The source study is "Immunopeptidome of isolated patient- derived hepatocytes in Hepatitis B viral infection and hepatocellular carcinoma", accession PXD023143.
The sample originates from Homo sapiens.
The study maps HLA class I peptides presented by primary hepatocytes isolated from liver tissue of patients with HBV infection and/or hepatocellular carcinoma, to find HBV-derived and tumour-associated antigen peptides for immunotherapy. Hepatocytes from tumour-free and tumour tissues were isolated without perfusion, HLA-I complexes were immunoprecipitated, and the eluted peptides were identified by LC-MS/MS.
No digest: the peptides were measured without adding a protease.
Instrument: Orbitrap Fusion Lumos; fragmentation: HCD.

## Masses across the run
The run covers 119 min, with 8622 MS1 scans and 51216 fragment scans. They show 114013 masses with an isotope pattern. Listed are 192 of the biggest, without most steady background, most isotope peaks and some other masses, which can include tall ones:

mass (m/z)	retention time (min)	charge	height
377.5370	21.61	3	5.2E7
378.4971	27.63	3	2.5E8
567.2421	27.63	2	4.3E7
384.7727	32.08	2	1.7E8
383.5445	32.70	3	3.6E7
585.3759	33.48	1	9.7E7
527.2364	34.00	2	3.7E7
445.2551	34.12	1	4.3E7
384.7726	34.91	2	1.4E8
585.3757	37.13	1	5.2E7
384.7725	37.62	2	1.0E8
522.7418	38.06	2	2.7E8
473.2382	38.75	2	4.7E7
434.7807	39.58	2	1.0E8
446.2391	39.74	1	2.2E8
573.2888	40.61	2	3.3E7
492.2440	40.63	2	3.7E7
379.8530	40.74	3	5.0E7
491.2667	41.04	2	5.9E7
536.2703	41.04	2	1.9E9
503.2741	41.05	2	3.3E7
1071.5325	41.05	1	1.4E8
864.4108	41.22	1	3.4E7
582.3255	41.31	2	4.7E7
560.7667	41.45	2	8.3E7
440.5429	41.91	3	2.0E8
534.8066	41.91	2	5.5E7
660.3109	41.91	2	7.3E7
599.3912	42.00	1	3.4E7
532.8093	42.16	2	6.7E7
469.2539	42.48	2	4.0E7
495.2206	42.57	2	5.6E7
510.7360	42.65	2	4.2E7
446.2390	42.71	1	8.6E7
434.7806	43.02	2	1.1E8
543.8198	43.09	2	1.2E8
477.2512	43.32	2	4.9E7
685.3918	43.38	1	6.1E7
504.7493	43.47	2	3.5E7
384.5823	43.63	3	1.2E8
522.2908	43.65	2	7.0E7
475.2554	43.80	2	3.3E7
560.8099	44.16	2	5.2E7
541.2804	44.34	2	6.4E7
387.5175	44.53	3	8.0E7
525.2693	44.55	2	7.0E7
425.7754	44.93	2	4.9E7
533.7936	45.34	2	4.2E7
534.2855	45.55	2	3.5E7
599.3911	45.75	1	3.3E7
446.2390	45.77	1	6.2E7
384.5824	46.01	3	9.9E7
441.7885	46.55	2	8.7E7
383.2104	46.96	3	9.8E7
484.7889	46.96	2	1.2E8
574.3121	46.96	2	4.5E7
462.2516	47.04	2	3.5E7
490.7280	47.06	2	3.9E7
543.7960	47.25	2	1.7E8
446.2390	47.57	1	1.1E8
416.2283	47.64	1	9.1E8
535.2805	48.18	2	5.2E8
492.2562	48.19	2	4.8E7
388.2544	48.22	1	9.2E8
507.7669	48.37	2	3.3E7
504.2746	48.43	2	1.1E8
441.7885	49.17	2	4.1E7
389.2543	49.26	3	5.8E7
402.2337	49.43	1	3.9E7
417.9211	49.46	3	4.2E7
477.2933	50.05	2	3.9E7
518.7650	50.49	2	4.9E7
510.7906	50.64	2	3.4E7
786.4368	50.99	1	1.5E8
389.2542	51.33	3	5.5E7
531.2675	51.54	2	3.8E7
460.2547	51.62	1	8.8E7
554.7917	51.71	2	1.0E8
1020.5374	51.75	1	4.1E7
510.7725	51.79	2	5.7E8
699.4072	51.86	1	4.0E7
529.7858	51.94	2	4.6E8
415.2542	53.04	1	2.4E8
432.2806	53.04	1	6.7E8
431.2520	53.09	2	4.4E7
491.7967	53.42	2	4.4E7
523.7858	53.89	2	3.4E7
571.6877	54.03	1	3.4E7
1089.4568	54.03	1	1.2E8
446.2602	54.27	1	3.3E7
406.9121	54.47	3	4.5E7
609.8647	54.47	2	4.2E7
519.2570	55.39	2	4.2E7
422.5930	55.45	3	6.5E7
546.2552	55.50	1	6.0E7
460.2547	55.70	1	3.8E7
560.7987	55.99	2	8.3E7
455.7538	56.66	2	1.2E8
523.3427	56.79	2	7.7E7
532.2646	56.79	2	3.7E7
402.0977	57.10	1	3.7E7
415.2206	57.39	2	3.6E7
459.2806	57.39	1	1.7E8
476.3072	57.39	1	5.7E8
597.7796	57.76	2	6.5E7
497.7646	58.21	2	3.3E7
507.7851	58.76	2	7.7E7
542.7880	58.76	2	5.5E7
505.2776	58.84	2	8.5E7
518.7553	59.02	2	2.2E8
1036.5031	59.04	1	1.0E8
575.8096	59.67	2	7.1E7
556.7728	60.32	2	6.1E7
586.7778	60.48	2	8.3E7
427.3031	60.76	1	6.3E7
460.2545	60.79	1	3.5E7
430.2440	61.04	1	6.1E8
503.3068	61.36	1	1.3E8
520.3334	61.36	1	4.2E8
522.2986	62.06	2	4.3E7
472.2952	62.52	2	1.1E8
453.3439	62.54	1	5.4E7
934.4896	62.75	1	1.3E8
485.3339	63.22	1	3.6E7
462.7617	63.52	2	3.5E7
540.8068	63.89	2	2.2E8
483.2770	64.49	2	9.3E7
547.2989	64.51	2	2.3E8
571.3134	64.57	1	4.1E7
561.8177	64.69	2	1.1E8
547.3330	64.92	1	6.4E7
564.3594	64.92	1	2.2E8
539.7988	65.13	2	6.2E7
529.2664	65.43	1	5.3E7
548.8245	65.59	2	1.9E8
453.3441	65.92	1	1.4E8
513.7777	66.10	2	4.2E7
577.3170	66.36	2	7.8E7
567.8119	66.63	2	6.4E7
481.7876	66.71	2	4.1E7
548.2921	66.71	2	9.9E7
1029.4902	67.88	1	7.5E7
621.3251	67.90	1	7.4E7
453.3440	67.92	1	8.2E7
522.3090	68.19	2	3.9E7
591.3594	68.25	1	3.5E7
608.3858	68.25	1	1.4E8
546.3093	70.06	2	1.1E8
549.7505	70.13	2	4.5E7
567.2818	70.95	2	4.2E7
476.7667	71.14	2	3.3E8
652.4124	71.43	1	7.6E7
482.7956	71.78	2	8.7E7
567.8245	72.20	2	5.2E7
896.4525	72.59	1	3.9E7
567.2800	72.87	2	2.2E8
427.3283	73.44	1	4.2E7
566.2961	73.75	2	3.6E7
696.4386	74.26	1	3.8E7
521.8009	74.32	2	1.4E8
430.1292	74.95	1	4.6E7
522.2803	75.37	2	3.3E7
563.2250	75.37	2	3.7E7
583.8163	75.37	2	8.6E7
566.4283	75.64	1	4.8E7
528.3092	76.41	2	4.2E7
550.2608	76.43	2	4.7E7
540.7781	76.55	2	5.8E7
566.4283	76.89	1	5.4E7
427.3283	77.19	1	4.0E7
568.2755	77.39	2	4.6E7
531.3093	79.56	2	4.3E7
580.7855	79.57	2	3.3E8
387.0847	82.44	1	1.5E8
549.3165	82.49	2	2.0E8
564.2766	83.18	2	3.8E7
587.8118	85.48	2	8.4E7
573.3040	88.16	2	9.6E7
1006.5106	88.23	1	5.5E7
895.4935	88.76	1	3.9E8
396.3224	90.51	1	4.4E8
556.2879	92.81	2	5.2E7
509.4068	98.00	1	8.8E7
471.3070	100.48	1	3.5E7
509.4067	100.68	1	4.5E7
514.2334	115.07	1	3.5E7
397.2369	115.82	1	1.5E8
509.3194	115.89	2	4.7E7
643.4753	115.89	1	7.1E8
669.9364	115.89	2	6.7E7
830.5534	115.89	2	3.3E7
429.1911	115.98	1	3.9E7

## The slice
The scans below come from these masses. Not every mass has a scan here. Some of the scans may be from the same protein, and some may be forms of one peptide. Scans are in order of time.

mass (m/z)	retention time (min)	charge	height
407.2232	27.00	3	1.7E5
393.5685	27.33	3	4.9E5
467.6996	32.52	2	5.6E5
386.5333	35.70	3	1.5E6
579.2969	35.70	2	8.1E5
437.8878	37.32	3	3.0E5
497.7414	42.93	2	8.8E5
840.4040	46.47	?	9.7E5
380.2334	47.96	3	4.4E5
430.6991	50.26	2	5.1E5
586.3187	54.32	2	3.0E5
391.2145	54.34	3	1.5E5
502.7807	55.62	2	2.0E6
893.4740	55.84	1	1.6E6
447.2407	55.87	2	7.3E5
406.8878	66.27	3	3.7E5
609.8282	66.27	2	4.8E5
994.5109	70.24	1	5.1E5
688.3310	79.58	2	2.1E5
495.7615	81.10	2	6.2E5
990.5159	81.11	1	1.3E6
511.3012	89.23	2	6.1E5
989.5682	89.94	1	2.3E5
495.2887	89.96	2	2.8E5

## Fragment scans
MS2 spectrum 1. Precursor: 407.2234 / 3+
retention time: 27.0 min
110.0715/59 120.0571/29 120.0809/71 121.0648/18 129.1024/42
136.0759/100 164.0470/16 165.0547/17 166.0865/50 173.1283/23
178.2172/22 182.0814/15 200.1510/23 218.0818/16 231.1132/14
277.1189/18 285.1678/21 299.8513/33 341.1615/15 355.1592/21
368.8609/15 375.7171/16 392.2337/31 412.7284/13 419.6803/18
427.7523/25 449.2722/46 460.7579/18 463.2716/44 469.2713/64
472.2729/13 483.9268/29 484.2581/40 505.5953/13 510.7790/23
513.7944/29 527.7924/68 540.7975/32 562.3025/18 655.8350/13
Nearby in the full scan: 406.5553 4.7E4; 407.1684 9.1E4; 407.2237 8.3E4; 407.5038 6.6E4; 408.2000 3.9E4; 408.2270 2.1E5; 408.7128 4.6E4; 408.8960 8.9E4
Shortlist: {"RQRVKDAAEF": "very likely, 95%"}
Protein: Proto-oncogene vav (VAV1, P15498)
Ions assigned: [(120.0809, "imm(F)"), (166.0865, "y1"), (277.1189, "y2-18"), (285.1678, "b2"), (392.2337, "b6^2"), (427.7523, "b7^2"), (463.2716, "b8^2"), (527.7924, "b9^2")]

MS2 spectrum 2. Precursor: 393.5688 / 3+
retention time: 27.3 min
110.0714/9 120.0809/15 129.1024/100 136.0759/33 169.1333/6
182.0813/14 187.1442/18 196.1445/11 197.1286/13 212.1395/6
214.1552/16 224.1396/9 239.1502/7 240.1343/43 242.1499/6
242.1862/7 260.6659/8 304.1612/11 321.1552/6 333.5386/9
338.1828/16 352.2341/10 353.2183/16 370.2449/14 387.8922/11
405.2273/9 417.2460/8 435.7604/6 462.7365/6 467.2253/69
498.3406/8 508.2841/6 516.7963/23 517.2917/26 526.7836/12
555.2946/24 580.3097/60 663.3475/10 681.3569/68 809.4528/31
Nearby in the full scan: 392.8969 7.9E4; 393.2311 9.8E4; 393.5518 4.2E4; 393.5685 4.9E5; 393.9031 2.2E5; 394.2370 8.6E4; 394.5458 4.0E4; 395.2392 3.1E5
Shortlist: {"KQIKTIERY": "near certain, 99%"}
Protein: Rho family-interacting cell polarization regulator 2 (RIPOR2, Q9Y4F9)
Ions assigned: [(120.0809, "b2-18^2"), (136.0759, "imm(Y)"), (182.0813, "y1"), (214.1552, "QI-28 internal"), (239.1502, "b2-18"), (240.1343, "b2-17"), (242.1499, "QI internal"), (242.1862, "IK internal"), (321.1552, "y2-17"), (338.1828, "y2"), (352.2341, "b3-18"), (353.2183, "b3-17"), (370.2449, "b3"), (387.8922, "precursor-17^3"), (405.2273, "y6^2"), (467.2253, "y3"), (498.3406, "b4"), (516.7963, "y8-18^2"), (517.2917, "y8-17^2"), (580.3097, "y4"), (663.3475, "y5-18"), (681.3569, "y5"), (809.4528, "y6")]

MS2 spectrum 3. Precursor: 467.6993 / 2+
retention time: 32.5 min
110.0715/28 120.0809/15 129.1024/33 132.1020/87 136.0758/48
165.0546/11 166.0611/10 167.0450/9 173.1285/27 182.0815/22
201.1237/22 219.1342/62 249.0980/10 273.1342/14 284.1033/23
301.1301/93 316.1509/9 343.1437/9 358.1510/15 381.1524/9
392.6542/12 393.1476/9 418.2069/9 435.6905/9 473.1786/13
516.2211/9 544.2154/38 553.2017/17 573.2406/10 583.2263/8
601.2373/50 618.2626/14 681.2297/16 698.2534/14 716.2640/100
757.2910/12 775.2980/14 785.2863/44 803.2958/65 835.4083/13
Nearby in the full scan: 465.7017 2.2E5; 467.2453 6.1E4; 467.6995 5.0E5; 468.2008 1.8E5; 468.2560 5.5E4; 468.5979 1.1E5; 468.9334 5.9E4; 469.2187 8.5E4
Shortlist: {"YHGDAGDSL": "near certain, 99%"}
Protein: Angiopoietin-related protein 6 (ANGPTL6, Q8NI99)
Ions assigned: [(110.0715, "imm(H)"), (132.1020, "y1"), (136.0758, "imm(Y)"), (201.1237, "y2-18"), (219.1342, "y2"), (273.1342, "a2"), (301.1301, "b2"), (316.1509, "y3-18"), (358.1510, "b3"), (381.1524, "HGDA internal"), (393.1476, "b8-18^2"), (473.1786, "b4"), (516.2211, "a5"), (544.2154, "b5"), (573.2406, "a6"), (583.2263, "b6-18"), (601.2373, "b6"), (698.2534, "b7-18"), (716.2640, "b7"), (775.2980, "a8"), (785.2863, "b8-18"), (803.2958, "b8")]

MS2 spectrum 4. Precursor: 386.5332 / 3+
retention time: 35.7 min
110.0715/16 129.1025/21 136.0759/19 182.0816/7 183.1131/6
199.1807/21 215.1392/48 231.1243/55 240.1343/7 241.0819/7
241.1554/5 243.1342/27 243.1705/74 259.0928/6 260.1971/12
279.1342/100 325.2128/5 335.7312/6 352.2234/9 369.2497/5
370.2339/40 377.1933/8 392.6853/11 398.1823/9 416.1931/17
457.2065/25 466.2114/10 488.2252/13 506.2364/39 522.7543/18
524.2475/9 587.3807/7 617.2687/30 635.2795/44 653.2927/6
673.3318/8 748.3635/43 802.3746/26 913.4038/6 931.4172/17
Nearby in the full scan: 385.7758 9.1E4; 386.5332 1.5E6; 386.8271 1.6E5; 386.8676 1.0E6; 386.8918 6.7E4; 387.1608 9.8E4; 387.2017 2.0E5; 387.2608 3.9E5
Shortlist: {"LLEEEIQHF": "near certain, 99%"}
Protein: Bombesin receptor-activated protein C6orf89 (C6orf89, Q6UWU4)
Ions assigned: [(110.0715, "imm(H)"), (199.1807, "a2"), (392.6853, "y6-18^2"), (457.2065, "y7-18^2"), (466.2114, "y7^2"), (522.7543, "y8^2"), (673.3318, "y5"), (802.3746, "y6"), (913.4038, "y7-18"), (931.4172, "y7")]

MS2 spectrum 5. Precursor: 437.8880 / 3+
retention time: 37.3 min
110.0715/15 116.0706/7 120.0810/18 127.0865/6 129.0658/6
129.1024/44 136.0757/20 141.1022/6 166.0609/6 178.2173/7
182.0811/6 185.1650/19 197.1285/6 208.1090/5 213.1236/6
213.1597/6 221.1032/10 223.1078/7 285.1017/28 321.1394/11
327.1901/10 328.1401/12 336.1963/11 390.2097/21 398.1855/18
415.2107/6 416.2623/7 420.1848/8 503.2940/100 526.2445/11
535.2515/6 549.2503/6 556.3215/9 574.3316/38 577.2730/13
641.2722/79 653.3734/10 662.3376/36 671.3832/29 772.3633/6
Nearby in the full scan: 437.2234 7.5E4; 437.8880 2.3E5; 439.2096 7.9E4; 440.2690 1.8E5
Shortlist: {"M[Oxidation]HIQDPASQRL": "near certain, 99%"}
Protein: NAD kinase (NADK, O95544)
Ions assigned: [(110.0715, "imm(H)"), (221.1032, "b2-64"), (285.1017, "b2"), (321.1394, "b5^2"), (327.1901, "y6-18^2"), (336.1963, "y6^2"), (398.1855, "b3"), (416.2623, "y3"), (503.2940, "y4"), (526.2445, "b4"), (556.3215, "y5-18"), (574.3316, "y5"), (577.2730, "b5-64"), (641.2722, "b5"), (653.3734, "y6-18"), (671.3832, "y6")]

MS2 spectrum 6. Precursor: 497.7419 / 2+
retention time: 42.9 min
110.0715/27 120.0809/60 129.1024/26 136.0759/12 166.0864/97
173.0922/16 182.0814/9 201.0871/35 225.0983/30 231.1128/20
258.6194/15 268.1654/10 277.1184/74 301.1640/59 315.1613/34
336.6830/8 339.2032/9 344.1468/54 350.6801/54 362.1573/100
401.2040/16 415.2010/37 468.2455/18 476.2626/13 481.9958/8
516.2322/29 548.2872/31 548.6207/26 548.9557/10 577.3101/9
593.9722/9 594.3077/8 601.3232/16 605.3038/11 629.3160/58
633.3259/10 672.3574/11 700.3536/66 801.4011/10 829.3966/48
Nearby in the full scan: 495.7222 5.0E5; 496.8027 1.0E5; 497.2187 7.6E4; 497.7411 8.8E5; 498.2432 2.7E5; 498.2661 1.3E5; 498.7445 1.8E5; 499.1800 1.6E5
Shortlist: {"SHHPGIAEF": "near certain, 99%"}
Protein: Fibrinogen alpha chain (FGA, P02671)
Ions assigned: [(110.0715, "imm(H)"), (120.0809, "imm(F)"), (166.0864, "y1"), (173.0922, "AE-28 internal"), (201.0871, "AE internal"), (225.0983, "b2"), (258.6194, "b5^2"), (268.1654, "PGI internal"), (277.1184, "y2-18"), (315.1613, "b6^2"), (339.2032, "PGIA internal"), (344.1468, "b3-18"), (350.6801, "b7^2"), (362.1573, "b3"), (415.2010, "b8^2"), (468.2455, "PGIAE internal"), (516.2322, "b5"), (601.3232, "a6"), (629.3160, "b6"), (633.3259, "y6"), (672.3574, "a7"), (700.3536, "b7"), (801.4011, "a8"), (829.3966, "b8")]

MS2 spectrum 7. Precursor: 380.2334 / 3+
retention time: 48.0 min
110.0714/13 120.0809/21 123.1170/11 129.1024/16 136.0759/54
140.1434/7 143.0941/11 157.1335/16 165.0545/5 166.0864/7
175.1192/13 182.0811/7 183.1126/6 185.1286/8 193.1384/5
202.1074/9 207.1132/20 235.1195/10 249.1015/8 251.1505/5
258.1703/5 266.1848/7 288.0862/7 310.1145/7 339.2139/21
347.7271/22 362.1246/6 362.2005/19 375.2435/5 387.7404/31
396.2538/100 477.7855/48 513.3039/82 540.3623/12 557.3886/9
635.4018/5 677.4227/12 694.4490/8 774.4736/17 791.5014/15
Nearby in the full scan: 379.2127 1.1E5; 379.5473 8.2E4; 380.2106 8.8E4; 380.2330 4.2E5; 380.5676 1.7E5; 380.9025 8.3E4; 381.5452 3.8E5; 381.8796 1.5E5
Shortlist: {"IAYPHLRIR": "near certain, 99%"}
Protein: Cytochrome c oxidase subunit 6A1, mitochondrial (COX6A1, P12074)
Ions assigned: [(110.0714, "imm(H)"), (136.0759, "imm(Y)"), (157.1335, "a2"), (175.1192, "y1"), (185.1286, "b2"), (235.1195, "PH internal"), (251.1505, "HL internal"), (339.2139, "y5-17^2"), (347.7271, "y5^2"), (387.7404, "y6-17^2"), (396.2538, "y6^2"), (477.7855, "y7^2"), (513.3039, "y8^2"), (540.3623, "y4-17"), (557.3886, "y4"), (677.4227, "y5-17"), (694.4490, "y5"), (774.4736, "y6-17"), (791.5014, "y6")]

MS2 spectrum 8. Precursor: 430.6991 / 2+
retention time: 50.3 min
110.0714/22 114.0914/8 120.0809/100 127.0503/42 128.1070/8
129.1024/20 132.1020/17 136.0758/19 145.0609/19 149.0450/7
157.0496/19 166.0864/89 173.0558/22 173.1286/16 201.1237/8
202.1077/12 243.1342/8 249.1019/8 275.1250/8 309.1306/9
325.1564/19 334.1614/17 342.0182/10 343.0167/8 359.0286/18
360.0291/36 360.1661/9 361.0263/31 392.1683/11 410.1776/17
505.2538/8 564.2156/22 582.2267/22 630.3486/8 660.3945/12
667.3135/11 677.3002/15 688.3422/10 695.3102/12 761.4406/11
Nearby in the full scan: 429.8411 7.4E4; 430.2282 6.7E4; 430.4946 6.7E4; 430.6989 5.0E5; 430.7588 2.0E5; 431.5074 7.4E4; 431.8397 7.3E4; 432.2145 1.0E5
Shortlist: {"GDGNHTLF": "toss-up, 50%"}
Protein: Cytochrome c oxidase subunit 6A1, mitochondrial (COX6A1, P12074) (or a close relative), if the peptide is right
Ions assigned: [(110.0714, "imm(H)"), (120.0809, "imm(F)"), (145.0609, "a2"), (166.0864, "y1"), (173.0558, "b2"), (309.1306, "GNH internal"), (410.1776, "GNHT internal"), (564.2156, "b6-18"), (582.2267, "b6"), (667.3135, "a7"), (677.3002, "b7-18"), (688.3422, "y6"), (695.3102, "b7")]

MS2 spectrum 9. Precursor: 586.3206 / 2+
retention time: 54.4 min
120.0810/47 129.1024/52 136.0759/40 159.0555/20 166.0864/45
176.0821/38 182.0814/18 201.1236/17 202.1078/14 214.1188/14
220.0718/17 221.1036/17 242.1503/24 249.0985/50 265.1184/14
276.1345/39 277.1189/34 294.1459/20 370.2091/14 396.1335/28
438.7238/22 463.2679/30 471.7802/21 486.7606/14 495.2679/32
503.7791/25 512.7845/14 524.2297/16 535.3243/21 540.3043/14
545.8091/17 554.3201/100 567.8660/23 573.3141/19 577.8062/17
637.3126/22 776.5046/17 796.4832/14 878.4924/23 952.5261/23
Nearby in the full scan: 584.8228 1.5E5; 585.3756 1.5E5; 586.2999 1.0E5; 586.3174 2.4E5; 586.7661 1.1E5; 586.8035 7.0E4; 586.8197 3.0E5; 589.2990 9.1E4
Shortlist: {"[Gln->pyro-Glu]-QHM[Oxidation]KLKLQF": "near certain, 99%"}
Protein: Trafficking protein particle complex subunit 14 (TRAPPC14, Q8WVR3)
Ions assigned: [(120.0810, "imm(F)"), (166.0864, "y1"), (221.1036, "a2"), (249.0985, "b2"), (276.1345, "y2-18"), (277.1189, "y2-17"), (294.1459, "y2"), (396.1335, "b3"), (495.2679, "b8-17^2"), (503.7791, "b8^2"), (524.2297, "b4"), (535.3243, "y4"), (554.3201, "precursor-64^2"), (573.3141, "b5-64"), (577.8062, "precursor-17^2"), (637.3126, "b5"), (776.5046, "y6"), (878.4924, "b7")]

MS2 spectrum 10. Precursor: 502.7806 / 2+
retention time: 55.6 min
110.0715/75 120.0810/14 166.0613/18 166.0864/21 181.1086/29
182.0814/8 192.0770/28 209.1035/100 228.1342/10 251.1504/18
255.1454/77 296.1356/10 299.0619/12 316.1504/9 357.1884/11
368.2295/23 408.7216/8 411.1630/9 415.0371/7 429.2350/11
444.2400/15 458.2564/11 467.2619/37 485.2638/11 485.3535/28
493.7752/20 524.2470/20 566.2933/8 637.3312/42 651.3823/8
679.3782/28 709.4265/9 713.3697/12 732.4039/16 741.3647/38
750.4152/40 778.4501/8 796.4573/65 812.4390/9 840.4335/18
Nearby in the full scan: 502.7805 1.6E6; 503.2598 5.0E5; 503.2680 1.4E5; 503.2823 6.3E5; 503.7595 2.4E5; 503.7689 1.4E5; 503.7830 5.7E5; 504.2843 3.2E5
Shortlist: {"AHSDLILHV": "near certain, 99%"}
Protein: Putative GTP-binding protein 6 (GTPBP6, O43824)
Ions assigned: [(110.0715, "imm(H)"), (181.1086, "a2"), (209.1035, "b2"), (251.1504, "LH internal"), (255.1454, "y2"), (296.1356, "b3"), (316.1504, "SDL internal"), (368.2295, "y3"), (411.1630, "b4"), (429.2350, "SDLI internal"), (444.2400, "b8^2"), (458.2564, "y8-18^2"), (467.2619, "y8^2"), (493.7752, "precursor-18^2"), (524.2470, "b5"), (637.3312, "b6"), (709.4265, "y6"), (732.4039, "b7-18"), (750.4152, "b7"), (778.4501, "y7-18"), (796.4573, "y7")]

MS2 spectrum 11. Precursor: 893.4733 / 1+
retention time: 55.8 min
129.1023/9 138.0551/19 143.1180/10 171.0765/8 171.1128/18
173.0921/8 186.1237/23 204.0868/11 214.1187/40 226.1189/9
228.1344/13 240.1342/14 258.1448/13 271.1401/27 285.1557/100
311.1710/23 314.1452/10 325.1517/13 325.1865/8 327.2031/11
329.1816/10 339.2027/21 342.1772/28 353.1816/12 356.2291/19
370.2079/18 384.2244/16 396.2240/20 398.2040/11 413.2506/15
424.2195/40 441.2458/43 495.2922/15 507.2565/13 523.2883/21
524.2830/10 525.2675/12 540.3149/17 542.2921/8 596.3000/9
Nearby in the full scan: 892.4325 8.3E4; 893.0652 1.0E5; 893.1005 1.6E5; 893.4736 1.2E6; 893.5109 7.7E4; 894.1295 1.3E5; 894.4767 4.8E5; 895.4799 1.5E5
Shortlist: {"AVNVGVTAY": "near certain, 98%"}
Protein: Spartin (SPART, Q8N0X7)
Ions assigned: [(143.1180, "a2"), (171.1128, "b2"), (240.1342, "GVT-18 internal"), (258.1448, "GVT internal"), (271.1401, "NVG internal"), (285.1557, "b3"), (329.1816, "GVTA internal"), (356.2291, "a4"), (370.2079, "VNVG internal"), (384.2244, "b4"), (413.2506, "a5"), (424.2195, "b5-17"), (441.2458, "b5"), (523.2883, "b6-17"), (540.3149, "b6")]

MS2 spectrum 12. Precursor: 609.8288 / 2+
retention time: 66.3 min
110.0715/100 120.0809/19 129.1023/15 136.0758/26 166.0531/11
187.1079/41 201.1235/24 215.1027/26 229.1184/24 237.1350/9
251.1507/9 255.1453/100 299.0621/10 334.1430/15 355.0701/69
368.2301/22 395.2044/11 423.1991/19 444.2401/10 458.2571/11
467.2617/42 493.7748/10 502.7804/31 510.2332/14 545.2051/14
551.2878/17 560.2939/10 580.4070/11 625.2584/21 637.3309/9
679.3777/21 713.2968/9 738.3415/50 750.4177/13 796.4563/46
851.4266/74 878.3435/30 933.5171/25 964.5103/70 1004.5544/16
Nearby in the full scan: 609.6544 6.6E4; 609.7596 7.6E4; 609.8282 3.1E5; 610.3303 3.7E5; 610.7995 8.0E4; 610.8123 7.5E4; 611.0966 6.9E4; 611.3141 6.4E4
Against scan 10, this peptide measures about 214.10 Da heavier. Recurring here: that scan's y2, y3, y7 and y8^2. Moved by the same mass: that scan's b2 to 423.1991 (b4 here), b3 to 510.2332 (b5 here), b4 to 625.2584 (b6 here), b5 to 738.3415 (b7 here), b6 to 851.4266 (b8 here).
Shortlist: {"DVAHSDLILHV": "near certain, 99%"}
Protein: Putative GTP-binding protein 6 (GTPBP6, O43824)
Ions assigned: [(110.0715, "imm(H)"), (187.1079, "a2"), (201.1235, "DL-28 internal"), (215.1027, "b2"), (229.1184, "DL internal"), (237.1350, "y2-18"), (251.1507, "LH internal"), (255.1453, "y2"), (368.2301, "y3"), (395.2044, "a4"), (423.1991, "b4"), (458.2571, "y8-18^2"), (467.2617, "y8^2"), (493.7748, "y9-18^2"), (502.7804, "y9^2"), (510.2332, "b5"), (551.2878, "b10^2"), (625.2584, "b6"), (738.3415, "b7"), (796.4563, "y7"), (851.4266, "b8"), (933.5171, "y8"), (964.5103, "b9"), (1004.5544, "y9")]

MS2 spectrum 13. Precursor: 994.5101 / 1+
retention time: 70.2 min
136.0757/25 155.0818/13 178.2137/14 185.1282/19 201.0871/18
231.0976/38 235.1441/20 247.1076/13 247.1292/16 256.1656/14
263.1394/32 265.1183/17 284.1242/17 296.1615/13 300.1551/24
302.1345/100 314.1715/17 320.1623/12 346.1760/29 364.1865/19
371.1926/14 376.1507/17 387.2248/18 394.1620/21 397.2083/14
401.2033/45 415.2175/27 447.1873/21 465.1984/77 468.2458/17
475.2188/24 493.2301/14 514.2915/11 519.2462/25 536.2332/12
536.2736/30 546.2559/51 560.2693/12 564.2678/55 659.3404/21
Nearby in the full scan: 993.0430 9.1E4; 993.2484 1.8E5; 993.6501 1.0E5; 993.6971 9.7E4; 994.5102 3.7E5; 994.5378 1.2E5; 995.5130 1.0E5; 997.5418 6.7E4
Shortlist: {"VYTEAIADI": "very likely, 95%"}
Protein: Symplekin (SYMPK, Q92797)
Ions assigned: [(136.0757, "imm(Y)"), (235.1441, "a2"), (247.1292, "y2"), (256.1656, "AIA internal"), (263.1394, "b2"), (284.1242, "TEA-18 internal"), (296.1615, "EAI-18 internal"), (300.1551, "y3-18"), (302.1345, "TEA internal"), (314.1715, "EAI internal"), (364.1865, "b3"), (371.1926, "AIAD internal"), (376.1507, "YTE-18 internal"), (394.1620, "YTE internal"), (415.2175, "TEAI internal"), (465.1984, "YTEA internal"), (475.2188, "b4-18"), (493.2301, "b4"), (536.2736, "a5"), (546.2559, "b5-18"), (564.2678, "b5"), (659.3404, "b6-18")]

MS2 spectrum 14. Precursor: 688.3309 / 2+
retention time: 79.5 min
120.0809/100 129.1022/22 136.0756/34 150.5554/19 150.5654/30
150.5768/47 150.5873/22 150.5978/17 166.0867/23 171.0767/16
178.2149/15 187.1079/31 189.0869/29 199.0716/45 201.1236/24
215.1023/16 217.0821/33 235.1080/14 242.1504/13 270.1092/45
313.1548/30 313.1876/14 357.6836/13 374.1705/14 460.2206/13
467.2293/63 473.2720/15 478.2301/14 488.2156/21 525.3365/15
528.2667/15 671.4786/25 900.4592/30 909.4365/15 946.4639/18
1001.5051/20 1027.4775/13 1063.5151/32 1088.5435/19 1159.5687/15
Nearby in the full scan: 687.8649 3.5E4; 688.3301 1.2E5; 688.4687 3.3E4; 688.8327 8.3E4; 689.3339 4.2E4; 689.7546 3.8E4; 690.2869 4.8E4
Shortlist: {"DTASTGKTFPGFF": "near certain, 99%"}
Protein: Fibrinogen alpha chain (FGA, P02671)
Ions assigned: [(120.0809, "imm(F)"), (166.0867, "y1"), (189.0869, "a2"), (199.0716, "b2-18"), (217.0821, "b2"), (270.1092, "b3-18"), (313.1548, "y2"), (467.2293, "y4"), (900.4592, "y8"), (909.4365, "b9"), (1001.5051, "y9"), (1063.5151, "b11"), (1088.5435, "y10"), (1159.5687, "y11")]

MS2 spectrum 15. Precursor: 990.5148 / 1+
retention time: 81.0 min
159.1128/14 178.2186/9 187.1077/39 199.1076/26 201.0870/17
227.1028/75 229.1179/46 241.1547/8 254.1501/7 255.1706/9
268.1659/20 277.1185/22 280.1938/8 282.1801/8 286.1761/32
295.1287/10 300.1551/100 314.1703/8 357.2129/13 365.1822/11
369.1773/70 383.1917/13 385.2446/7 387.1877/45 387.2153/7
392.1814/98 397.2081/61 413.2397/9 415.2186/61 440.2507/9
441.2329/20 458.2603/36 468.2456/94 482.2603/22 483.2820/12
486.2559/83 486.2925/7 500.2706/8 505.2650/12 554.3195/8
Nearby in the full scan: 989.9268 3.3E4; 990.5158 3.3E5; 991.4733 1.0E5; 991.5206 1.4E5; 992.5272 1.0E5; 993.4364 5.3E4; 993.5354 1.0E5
Shortlist: {"SVVEAIPEF": "near certain, 99%"}
Protein: Rho family-interacting cell polarization regulator 2 (RIPOR2, Q9Y4F9)
Ions assigned: [(159.1128, "a2"), (187.1077, "b2"), (199.1076, "PE-28 internal"), (201.0870, "EA internal"), (227.1028, "PE internal"), (229.1179, "VE internal"), (277.1185, "y2-18"), (282.1801, "AIP internal"), (286.1761, "b3"), (295.1287, "y2"), (300.1551, "VEA internal"), (314.1703, "EAI internal"), (392.1814, "y3"), (397.2081, "b4-18"), (413.2397, "VEAI internal"), (415.2186, "b4"), (458.2603, "a5"), (468.2456, "b5-18"), (486.2559, "b5"), (505.2650, "y4")]

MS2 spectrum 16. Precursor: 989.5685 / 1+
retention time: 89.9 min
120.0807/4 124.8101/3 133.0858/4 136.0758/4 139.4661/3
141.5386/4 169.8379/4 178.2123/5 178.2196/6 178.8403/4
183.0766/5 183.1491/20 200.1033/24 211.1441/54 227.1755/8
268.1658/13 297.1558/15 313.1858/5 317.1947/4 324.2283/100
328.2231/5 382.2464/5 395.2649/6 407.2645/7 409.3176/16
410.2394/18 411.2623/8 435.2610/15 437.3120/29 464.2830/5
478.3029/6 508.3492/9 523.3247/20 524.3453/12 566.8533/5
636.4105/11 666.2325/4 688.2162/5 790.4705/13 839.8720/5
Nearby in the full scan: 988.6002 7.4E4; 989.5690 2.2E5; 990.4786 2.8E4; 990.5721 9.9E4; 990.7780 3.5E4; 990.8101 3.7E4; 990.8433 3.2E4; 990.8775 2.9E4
Shortlist: {"AQPLLLSTF": "near certain, 99%"}
Protein: Phosphatidylinositol-glycan-specific phospholipase D (GPLD1, P80108)
Ions assigned: [(120.0807, "imm(F)"), (200.1033, "b2"), (297.1558, "b3"), (324.2283, "PLL internal"), (382.2464, "a4"), (410.2394, "b4"), (437.3120, "PLLL internal"), (523.3247, "b5"), (524.3453, "PLLLS internal"), (636.4105, "b6"), (790.4705, "y7")]

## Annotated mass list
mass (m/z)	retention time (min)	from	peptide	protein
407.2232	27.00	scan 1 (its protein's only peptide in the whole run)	RQRVKDAAEF	VAV1 (rests on one peptide)
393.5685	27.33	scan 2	KQIKTIERY	RIPOR2
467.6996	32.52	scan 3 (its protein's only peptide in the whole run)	YHGDAGDSL	ANGPTL6 (rests on one peptide)
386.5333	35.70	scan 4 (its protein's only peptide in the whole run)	LLEEEIQHF	C6orf89 (rests on one peptide)
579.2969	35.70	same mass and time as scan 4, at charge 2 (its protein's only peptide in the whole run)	LLEEEIQHF	C6orf89 (rests on one peptide)
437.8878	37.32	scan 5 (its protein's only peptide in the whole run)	M[Oxidation]HIQDPASQRL	NADK (rests on one peptide)
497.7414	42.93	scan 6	SHHPGIAEF	FGA
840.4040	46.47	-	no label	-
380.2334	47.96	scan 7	IAYPHLRIR	COX6A1
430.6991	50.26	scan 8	GDGNHTLF (uncertain)	COX6A1 (or a close relative), if the peptide is right
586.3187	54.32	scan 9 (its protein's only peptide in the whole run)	[Gln->pyro-Glu]-QHM[Oxidation]KLKLQF	TRAPPC14 (rests on one peptide)
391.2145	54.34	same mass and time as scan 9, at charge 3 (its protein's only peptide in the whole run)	[Gln->pyro-Glu]-QHM[Oxidation]KLKLQF	TRAPPC14 (rests on one peptide)
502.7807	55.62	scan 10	AHSDLILHV	GTPBP6
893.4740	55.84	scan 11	AVNVGVTAY	SPART
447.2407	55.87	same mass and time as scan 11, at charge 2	AVNVGVTAY	SPART
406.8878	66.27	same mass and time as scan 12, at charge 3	DVAHSDLILHV	GTPBP6
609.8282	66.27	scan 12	DVAHSDLILHV	GTPBP6
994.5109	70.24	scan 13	VYTEAIADI	SYMPK
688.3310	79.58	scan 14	DTASTGKTFPGFF	FGA
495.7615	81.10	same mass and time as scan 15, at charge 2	SVVEAIPEF	RIPOR2
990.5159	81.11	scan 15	SVVEAIPEF	RIPOR2
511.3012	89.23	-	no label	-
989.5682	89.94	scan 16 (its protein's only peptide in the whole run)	AQPLLLSTF	GPLD1 (rests on one peptide)
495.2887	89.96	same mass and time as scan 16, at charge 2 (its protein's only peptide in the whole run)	AQPLLLSTF	GPLD1 (rests on one peptide)

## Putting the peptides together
- Scans 2 and 15: 2 peptides of Rho family-interacting cell polarization regulator 2 (RIPOR2, Q9Y4F9). These scans cover residues 120-128 and 799-807 of its 1068 residues.
- Scans 6 and 14: 2 peptides of Fibrinogen alpha chain (FGA, P02671). These scans cover residues 521-533 and 562-570 of its 866 residues.
- Scans 10 and 12: 2 peptides of Putative GTP-binding protein 6 (GTPBP6, O43824). These scans cover residues 371-381 of its 516 residues.